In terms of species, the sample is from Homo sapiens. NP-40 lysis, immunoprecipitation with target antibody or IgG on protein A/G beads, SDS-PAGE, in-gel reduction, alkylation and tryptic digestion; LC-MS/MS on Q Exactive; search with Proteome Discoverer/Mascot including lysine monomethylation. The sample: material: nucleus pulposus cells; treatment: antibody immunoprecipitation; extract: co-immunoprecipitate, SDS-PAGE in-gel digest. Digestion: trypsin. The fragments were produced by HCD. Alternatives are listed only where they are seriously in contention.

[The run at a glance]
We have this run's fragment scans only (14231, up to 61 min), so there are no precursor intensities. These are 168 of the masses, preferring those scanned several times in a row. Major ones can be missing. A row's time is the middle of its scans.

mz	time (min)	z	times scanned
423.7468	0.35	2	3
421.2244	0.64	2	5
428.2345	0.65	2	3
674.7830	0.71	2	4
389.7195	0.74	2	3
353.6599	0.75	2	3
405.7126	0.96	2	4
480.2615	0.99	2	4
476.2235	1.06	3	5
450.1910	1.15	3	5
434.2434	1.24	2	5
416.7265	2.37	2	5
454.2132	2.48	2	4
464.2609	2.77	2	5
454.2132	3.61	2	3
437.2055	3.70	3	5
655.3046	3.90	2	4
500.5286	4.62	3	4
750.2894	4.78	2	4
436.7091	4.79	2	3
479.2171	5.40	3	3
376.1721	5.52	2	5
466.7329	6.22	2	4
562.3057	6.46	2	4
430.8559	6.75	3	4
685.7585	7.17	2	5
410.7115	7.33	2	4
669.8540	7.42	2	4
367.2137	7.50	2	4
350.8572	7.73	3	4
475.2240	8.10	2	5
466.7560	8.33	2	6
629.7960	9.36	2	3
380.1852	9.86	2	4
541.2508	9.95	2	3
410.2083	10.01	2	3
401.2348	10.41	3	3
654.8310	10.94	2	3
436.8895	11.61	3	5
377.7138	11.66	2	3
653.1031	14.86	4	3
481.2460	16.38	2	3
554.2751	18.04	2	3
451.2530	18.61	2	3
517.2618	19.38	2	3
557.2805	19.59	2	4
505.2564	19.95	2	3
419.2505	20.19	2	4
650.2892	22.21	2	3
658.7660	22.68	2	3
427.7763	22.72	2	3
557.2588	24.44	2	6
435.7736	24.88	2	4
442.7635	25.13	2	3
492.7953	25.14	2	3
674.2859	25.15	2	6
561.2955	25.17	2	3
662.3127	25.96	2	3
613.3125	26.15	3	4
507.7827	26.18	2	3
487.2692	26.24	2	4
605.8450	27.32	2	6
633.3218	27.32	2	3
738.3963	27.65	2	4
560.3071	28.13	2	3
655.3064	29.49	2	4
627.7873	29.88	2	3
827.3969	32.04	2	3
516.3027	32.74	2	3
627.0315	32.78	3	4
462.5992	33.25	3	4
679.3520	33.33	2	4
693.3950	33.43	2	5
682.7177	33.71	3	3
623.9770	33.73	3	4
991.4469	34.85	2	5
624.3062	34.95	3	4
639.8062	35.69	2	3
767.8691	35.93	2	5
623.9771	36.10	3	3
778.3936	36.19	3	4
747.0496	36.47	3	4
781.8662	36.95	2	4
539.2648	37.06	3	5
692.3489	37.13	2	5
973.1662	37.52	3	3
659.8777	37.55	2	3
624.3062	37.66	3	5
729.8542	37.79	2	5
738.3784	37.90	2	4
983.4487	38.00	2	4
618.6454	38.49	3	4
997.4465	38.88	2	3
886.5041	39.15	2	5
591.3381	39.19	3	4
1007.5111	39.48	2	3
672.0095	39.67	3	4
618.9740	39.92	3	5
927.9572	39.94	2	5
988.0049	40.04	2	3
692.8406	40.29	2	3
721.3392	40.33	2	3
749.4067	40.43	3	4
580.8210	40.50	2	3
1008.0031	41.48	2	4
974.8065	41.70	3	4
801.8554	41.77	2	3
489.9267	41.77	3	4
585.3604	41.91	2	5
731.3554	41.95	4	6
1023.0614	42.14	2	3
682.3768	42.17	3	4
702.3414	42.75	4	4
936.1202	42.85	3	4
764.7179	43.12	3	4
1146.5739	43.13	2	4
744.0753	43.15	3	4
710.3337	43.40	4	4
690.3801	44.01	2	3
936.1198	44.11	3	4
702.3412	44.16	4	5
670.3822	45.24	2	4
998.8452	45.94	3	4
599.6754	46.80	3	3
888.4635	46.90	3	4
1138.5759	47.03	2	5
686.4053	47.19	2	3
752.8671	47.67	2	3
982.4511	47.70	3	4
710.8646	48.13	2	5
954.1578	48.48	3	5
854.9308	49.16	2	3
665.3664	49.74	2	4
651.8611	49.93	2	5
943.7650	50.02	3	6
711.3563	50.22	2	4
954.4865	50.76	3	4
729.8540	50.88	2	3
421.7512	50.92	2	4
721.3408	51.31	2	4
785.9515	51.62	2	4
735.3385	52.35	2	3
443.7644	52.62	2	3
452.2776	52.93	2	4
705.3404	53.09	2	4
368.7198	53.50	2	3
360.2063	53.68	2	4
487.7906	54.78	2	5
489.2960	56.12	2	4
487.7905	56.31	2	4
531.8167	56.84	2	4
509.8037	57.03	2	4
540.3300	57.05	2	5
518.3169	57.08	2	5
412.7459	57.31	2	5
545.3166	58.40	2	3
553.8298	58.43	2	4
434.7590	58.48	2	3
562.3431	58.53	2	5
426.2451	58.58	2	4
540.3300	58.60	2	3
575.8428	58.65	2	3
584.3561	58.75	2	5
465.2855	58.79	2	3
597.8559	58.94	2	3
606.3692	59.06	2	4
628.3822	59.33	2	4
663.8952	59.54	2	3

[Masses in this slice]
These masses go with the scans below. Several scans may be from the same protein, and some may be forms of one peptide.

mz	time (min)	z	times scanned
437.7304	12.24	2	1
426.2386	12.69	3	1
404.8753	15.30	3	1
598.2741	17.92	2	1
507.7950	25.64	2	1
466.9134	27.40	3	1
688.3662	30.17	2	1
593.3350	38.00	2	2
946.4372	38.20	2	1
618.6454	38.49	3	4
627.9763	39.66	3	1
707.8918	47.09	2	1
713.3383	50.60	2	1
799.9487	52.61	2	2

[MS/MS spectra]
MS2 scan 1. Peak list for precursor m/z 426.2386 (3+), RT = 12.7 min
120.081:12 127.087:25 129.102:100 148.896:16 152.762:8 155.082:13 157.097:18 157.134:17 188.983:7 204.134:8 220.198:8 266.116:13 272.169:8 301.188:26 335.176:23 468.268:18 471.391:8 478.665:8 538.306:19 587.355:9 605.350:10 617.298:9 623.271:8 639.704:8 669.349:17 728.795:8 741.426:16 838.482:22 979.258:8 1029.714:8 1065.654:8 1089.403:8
Labelled peaks: 127.087 internal GP-CO, 129.102 a2, 155.082 internal GP, 157.097 b2, 204.134 y2, 301.188 y3, 468.268 y10^2, 587.355 y6, 741.426 y8, 838.482 y9
Suggested sequence: GVQGPPGPTGKPGK
Assignment confidence: confident
Source protein: Collagen alpha-1(XI) chain (COL11A1, P12107)

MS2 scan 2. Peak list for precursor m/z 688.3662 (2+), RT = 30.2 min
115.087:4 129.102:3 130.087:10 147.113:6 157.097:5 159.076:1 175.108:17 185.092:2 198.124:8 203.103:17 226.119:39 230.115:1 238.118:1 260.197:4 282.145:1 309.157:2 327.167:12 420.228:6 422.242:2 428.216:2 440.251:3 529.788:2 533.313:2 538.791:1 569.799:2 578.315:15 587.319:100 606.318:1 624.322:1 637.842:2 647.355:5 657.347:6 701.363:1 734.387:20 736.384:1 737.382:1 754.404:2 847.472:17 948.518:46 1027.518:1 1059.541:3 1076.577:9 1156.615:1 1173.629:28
Labelled peaks: 129.102 y1-H2O, 130.087 y1-NH3, 147.113 y1, 175.108 a2, 185.092 b2-H2O, 198.124 internal PQ-CO, 203.103 b2, 226.119 internal PQ, 230.115 internal QT, 260.197 y2, 282.145 b3-H2O, 309.157 internal TPQ-H2O, 327.167 internal TPQ, 420.228 y3, 428.216 b4, 440.251 internal PQTL, 529.788 y9-H2O^2, 533.313 y4, 538.791 y9^2, 578.315 y10-H2O^2, 587.319 y10^2, 637.842 y11^2, 647.355 y5, 734.387 y6, 847.472 y7, 948.518 y8, 1059.541 y9-NH3, 1076.577 y9, 1173.629 y10
Suggested sequence: TTPQTLSNLC[Carbamidomethyl]LK
Assignment confidence: confident
Source protein: Protein argonaute-2 (AGO2, Q9UKV8)

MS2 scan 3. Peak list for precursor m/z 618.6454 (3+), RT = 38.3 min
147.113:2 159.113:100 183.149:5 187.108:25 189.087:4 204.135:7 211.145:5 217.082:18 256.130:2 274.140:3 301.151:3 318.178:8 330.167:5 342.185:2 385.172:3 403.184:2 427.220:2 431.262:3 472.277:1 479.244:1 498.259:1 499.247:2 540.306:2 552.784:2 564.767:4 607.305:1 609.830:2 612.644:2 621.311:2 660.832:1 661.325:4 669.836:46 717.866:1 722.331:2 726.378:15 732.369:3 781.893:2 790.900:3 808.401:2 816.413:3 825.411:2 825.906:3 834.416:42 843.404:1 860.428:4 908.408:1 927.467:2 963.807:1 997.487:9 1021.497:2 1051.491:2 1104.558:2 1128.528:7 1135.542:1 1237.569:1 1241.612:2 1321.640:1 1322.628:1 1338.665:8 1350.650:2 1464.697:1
Labelled peaks: 147.113 y1, 159.113 a2, 183.149 internal LP-CO, 187.108 b2, 189.087 internal SE-CO, 204.135 y2, 211.145 internal LP, 217.082 internal SE, 256.130 b3-H2O, 274.140 b3, 301.151 y3-NH3, 318.178 y3, 330.167 internal SEL, 342.185 internal PIM, 385.172 b4-H2O, 403.184 b4, 427.220 internal SELP, 431.262 y4, 479.244 internal PIMH, 498.259 b5-H2O, 499.247 y8^2, 552.784 b10-H2O^2, 564.767 y9^2, 607.305 internal PIMHQ, 612.644 precursor-H2O^3, 621.311 y10^2, 660.832 y11-H2O^2, 661.325 y11-NH3^2, 669.836 y11^2, 717.866 y12-NH3^2, 722.331 internal PIMHQD, 726.378 y12^2, 732.369 y6, 781.893 y13-H2O^2, 790.900 y13^2, 825.411 y14-H2O^2, 825.906 b14^2, 834.416 y14^2, 843.404 y7-NH3, 860.428 y7, 927.467 precursor^2, 997.487 y8, 1104.558 b10-H2O, 1128.528 y9, 1241.612 y10, 1321.640 y11-NH3, 1338.665 y11
Suggested sequence: SVSELPIMHQDWLNGK
Assignment confidence: confident

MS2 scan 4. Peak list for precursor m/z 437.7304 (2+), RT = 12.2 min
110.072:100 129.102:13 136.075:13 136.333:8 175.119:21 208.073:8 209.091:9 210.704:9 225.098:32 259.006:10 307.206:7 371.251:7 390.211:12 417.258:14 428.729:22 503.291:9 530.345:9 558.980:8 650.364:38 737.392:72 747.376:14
Labelled peaks: 110.072 immonium H, 175.119 y1, 225.098 b2, 390.211 y3, 428.729 precursor-H2O^2, 503.291 y4, 650.364 y5, 737.392 y6
Suggested sequence: HSFLSQR
Assignment confidence: confident
Source protein: Cell cycle progression protein 1 (CCPG1, Q9ULG6) (or a close relative)

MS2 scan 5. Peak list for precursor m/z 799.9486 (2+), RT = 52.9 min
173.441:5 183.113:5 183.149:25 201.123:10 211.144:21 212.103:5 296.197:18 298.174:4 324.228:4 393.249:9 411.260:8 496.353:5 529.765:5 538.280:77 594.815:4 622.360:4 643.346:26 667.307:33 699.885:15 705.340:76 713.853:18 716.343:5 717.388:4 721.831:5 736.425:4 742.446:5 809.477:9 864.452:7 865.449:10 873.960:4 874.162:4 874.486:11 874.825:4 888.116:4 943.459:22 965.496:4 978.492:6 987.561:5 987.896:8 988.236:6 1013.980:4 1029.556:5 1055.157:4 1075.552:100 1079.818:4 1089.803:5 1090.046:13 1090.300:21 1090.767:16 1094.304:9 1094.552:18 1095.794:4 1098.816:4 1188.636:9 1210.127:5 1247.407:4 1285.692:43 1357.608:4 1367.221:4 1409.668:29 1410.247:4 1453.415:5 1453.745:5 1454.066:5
Labelled peaks: 183.113 b2-H2O, 201.123 b2, 298.174 b3, 393.249 b4-H2O, 411.260 b4, 594.815 y10^2, 699.885 y12^2, 1188.636 y10
Suggested sequence: ISPLGALQHGFFRR
Assignment confidence: possible
Source protein: Dual specificity tyrosine-phosphorylation-regulated kinase 1B (DYRK1B, Q9Y463), if the peptide is right

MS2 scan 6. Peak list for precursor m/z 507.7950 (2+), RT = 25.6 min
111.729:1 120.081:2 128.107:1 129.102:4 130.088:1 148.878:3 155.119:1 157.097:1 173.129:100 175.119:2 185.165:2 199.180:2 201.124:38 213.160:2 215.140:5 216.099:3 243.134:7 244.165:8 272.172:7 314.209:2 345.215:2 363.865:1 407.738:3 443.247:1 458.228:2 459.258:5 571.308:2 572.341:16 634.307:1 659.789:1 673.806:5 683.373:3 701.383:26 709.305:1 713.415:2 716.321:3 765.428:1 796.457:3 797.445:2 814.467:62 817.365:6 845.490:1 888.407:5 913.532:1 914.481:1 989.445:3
Labelled peaks: 129.102 y1-H2O, 130.088 y1-NH3, 173.129 a2, 185.165 internal VI-CO, 201.124 b2, 213.160 internal VI, 215.140 internal IE-CO, 216.099 internal NT, 243.134 internal IE, 244.165 y2, 314.209 b3, 345.215 y3, 407.738 y7^2, 443.247 b4, 458.228 internal EINT, 459.258 y4, 572.341 y5, 683.373 y6-H2O, 701.383 y6, 796.457 y7-H2O, 797.445 y7-NH3, 814.467 y7, 913.532 y8
Suggested sequence: TVIEINTPK
Assignment confidence: confident
Source protein: Collagen alpha-1(XI) chain (COL11A1, P12107)

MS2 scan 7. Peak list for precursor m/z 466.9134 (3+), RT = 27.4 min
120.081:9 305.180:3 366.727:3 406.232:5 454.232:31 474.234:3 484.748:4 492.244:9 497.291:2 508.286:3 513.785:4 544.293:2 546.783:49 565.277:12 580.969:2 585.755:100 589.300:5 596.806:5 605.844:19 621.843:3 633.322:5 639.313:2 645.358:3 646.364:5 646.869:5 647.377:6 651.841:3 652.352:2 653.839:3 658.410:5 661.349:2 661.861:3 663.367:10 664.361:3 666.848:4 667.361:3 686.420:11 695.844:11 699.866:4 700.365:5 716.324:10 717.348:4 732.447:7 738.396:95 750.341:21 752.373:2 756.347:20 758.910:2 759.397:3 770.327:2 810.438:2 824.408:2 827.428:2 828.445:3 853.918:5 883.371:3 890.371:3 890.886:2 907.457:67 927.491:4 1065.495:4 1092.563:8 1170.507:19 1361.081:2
Labelled peaks: 120.081 immonium F, 305.180 y3, 406.232 y4, 474.234 b4-H2O, 492.244 b4, 589.300 b5, 645.358 y7-H2O, 663.367 y7, 699.866 precursor^2, 700.365 precursor^2 M+1, 810.438 y8
Suggested sequence: KEFSPFGSITSAK
Assignment confidence: probable
Source protein: Polyadenylate-binding protein 4 (PABPC4, Q13310)

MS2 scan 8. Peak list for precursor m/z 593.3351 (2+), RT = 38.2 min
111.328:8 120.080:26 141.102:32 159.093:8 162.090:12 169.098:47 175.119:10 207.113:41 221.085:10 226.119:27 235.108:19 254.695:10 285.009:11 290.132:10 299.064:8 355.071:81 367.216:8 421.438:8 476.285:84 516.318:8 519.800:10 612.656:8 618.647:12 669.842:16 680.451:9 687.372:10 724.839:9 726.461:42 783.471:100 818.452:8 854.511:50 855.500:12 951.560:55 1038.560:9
Labelled peaks: 120.080 immonium F, 141.102 internal PA-CO, 169.098 internal PA, 175.119 y1, 207.113 a2, 226.119 internal PAG, 235.108 b2, 476.285 y9^2, 516.318 y4, 519.800 y10^2, 783.471 y7, 854.511 y8, 951.560 y9
Suggested sequence: FSPAGPILS[Formyl]IR
Assignment confidence: probable
Source protein: Polyadenylate-binding protein 1 (PABPC1, P11940) (or a close relative)

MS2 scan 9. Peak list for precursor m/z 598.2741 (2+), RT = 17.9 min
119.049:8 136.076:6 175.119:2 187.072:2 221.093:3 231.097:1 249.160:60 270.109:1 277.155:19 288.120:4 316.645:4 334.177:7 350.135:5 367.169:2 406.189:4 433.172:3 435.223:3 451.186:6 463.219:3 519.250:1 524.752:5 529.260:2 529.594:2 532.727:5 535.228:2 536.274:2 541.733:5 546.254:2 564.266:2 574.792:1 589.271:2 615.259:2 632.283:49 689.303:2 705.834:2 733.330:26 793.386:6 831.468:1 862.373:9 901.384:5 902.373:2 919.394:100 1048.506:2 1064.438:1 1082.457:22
Labelled peaks: 136.076 immonium Y, 175.119 y1, 187.072 internal GE, 221.093 internal YG, 231.097 internal ET, 249.160 a2, 270.109 internal GET-H2O, 277.155 b2, 288.120 internal GET, 316.645 y5^2, 334.177 b3, 350.135 internal YGE, 367.169 y6^2, 406.189 y3, 435.223 a4, 451.186 internal YGET, 463.219 b4, 532.727 y9-H2O^2, 535.228 y4, 536.274 a5, 541.733 y9^2, 546.254 b5-H2O, 564.266 b5, 589.271 precursor-H2O^2, 615.259 y5-NH3, 632.283 y5, 733.330 y6, 862.373 y7, 901.384 y8-H2O, 902.373 y8-NH3, 919.394 y8, 1064.438 y9-H2O, 1082.457 y9
Suggested sequence: IYGETPEAC[Carbamidomethyl]R
Assignment confidence: confident
Source protein: RNA-binding protein FXR2 (FXR2, P51116)

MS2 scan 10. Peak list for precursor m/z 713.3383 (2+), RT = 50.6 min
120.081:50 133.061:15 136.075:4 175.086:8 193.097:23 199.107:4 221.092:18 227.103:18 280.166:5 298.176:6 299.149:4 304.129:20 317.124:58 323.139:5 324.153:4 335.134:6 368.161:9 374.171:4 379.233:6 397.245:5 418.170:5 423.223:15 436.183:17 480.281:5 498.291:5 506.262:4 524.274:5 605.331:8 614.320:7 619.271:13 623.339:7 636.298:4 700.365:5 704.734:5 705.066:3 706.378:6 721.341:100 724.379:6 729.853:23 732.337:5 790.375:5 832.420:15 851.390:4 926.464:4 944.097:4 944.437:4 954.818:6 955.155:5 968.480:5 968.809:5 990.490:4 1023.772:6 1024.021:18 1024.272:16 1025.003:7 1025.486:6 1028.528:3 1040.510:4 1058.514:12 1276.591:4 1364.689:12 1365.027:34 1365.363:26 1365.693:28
Labelled peaks: no ion series assigned
Suggested sequence: not identified

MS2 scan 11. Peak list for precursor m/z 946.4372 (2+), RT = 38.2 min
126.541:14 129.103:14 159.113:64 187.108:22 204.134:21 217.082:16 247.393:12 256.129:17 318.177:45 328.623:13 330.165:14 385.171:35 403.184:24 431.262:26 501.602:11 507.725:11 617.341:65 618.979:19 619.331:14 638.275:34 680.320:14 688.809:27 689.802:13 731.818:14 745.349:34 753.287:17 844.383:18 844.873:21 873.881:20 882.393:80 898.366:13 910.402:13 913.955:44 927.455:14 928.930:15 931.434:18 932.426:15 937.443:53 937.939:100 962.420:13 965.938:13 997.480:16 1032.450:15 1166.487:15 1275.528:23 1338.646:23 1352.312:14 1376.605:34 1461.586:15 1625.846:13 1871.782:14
Relative to scan 3, the neutral mass is about 37.95 Da heavier. Recurring here: scan 3's b2, b4, y2, y3 and y4. Shifted by that mass, divided by the ion's charge: that scan's b14^2 to 844.873, y7 to 898.366, y9 to 1166.487, y11 to 1376.605, y11^2 to 688.809.
Labelled peaks: 129.103 y1-H2O, 159.113 a2, 187.108 b2, 204.134 y2, 217.082 internal SE, 256.129 b3-H2O, 318.177 y3, 330.165 internal SEL, 385.171 b4-H2O, 403.184 b4, 431.262 y4, 617.341 y5, 638.275 b11^2, 688.809 y11^2, 745.349 y12^2, 753.287 y6-NH3, 844.383 y14-H2O^2, 844.873 b14^2, 898.366 y7, 937.443 precursor-H2O^2, 937.939 precursor-NH3^2, 1166.487 y9, 1275.528 b11, 1376.605 y11
Suggested sequence: SVSELPIMHQDWLNGK with a calcium ion in place of two protons (+37.947 Da) (unlocalised)
Assignment confidence: probable

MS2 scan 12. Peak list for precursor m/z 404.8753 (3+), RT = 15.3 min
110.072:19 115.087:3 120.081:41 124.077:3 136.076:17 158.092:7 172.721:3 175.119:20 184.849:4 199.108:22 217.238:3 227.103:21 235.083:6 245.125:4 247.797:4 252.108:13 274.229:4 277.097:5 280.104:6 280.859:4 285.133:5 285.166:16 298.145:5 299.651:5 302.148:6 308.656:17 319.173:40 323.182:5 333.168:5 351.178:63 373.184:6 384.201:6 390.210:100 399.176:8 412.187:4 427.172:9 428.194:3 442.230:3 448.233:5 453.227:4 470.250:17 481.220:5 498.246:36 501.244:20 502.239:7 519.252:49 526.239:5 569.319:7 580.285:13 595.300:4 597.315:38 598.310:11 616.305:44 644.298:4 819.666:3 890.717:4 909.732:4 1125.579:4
Labelled peaks: 110.072 immonium H, 120.081 immonium F, 158.092 y1-NH3, 175.119 y1, 199.108 internal PE-CO, 227.103 internal PE, 245.125 y2-NH3, 252.108 internal NH, 285.133 internal HF, 299.651 y6-H2O^2, 302.148 y3-NH3, 308.656 y6^2, 319.173 y3, 323.182 a3, 333.168 b3-H2O, 351.178 b3, 373.184 y4-NH3, 384.201 internal HFV, 390.210 y4, 399.176 internal NHF, 470.250 a4, 481.220 b4-NH3, 498.246 b4, 501.244 y5-H2O, 519.252 y5, 569.319 a5, 580.285 b5-NH3, 597.315 b5, 616.305 y6
Suggested sequence: VNHFVPEAGSR
Assignment confidence: confident
Source protein: Collagen alpha-3(VI) chain (COL6A3, P12111)

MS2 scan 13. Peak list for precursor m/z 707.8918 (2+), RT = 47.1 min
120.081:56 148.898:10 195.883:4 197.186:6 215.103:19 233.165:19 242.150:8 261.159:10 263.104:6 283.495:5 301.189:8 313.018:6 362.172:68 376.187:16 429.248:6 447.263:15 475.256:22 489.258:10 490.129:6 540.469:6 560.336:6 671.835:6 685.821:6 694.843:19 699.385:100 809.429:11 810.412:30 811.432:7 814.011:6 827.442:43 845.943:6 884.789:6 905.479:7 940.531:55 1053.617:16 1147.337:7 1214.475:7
Labelled peaks: 120.081 immonium F, 215.103 b2, 233.165 internal FI-CO, 242.150 internal LQ, 261.159 internal FI, 263.104 internal DF, 301.189 y3, 362.172 b3, 376.187 internal DFI, 447.263 a4, 475.256 b4, 489.258 y5, 699.385 y7, 810.412 y8-NH3, 827.442 y8, 940.531 y9, 1053.617 y10
Suggested sequence: VDFILQPLGMGPK
Assignment confidence: confident
Source protein: Carboxypeptidase Z (CPZ, Q66K79)

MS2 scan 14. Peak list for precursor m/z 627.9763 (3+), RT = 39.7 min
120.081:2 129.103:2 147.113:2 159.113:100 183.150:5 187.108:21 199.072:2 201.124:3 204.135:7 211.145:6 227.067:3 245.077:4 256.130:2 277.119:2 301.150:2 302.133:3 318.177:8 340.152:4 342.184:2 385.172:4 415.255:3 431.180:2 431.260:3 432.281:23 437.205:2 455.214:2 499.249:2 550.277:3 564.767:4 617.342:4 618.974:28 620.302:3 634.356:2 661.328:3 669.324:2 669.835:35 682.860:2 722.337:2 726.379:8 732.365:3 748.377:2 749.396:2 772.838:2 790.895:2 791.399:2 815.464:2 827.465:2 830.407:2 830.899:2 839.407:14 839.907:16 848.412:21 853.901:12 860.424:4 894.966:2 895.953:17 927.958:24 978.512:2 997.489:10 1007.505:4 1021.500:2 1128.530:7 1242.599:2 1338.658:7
Relative to scan 3, the neutral mass is about 27.99 Da heavier. Recurring here: that scan's y8, y8^2, y9, y9^2, y11, y11^2, y12^2 and y13^2. Shifted by that mass, divided by the ion's charge: that scan's b3 to 302.133, b4 to 431.180, b14^2 to 839.907, y14^2 to 848.412.
Labelled peaks: 129.103 y1-H2O, 147.113 y1, 159.113 a2, 183.150 internal LP-CO, 187.108 b2, 204.135 y2, 211.145 internal LP, 227.067 internal S[Formyl]E-H2O, 245.077 internal S[Formyl]E, 301.150 y3-NH3, 302.133 b3, 318.177 y3, 342.184 internal PIM, 431.180 b4, 431.260 y4, 455.214 internal S[Formyl]ELP, 499.249 y8^2, 564.767 y9^2, 617.342 y5, 661.328 y11-NH3^2, 669.835 y11^2, 726.379 y12^2, 732.365 y6, 790.895 y13^2, 791.399 y13^2 M+1, 830.899 b14-H2O^2, 839.407 y14-H2O^2, 839.907 b14^2, 848.412 y14^2, 860.424 y7, 997.489 y8, 1128.530 y9, 1338.658 y11
Suggested sequence: SVS[Formyl]ELPIMHQDWLNGK
Assignment confidence: probable

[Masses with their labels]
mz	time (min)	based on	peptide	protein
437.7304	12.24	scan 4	HSFLSQR	CCPG1 (or a close relative)
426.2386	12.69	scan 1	GVQGPPGPTGKPGK	COL11A1
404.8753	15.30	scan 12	VNHFVPEAGSR	COL6A3
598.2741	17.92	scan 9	IYGETPEAC[Carbamidomethyl]R	FXR2
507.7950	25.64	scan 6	TVIEINTPK	COL11A1
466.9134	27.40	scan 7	KEFSPFGSITSAK	PABPC4
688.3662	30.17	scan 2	TTPQTLSNLC[Carbamidomethyl]LK	AGO2
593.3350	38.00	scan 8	FSPAGPILS[Formyl]IR	PABPC1 (or a close relative)
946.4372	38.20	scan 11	SVSELPIMHQDWLNGK plus a calcium ion in place of two protons (+37.947 Da), site not determined	-
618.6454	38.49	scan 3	SVSELPIMHQDWLNGK	-
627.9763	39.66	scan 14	SVS[Formyl]ELPIMHQDWLNGK	-
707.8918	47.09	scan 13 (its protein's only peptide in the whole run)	VDFILQPLGMGPK	CPZ (rests on one peptide)
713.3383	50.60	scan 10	not assigned	-
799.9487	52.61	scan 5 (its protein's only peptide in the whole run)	ISPLGALQHGFFRR (uncertain)	DYRK1B, if the peptide is right (rests on one peptide)

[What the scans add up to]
- Scans 1 and 6: 2 peptides of Collagen alpha-1(XI) chain (COL11A1, P12107). These scans cover residues 565-578 and 1766-1774 of its 1806 residues.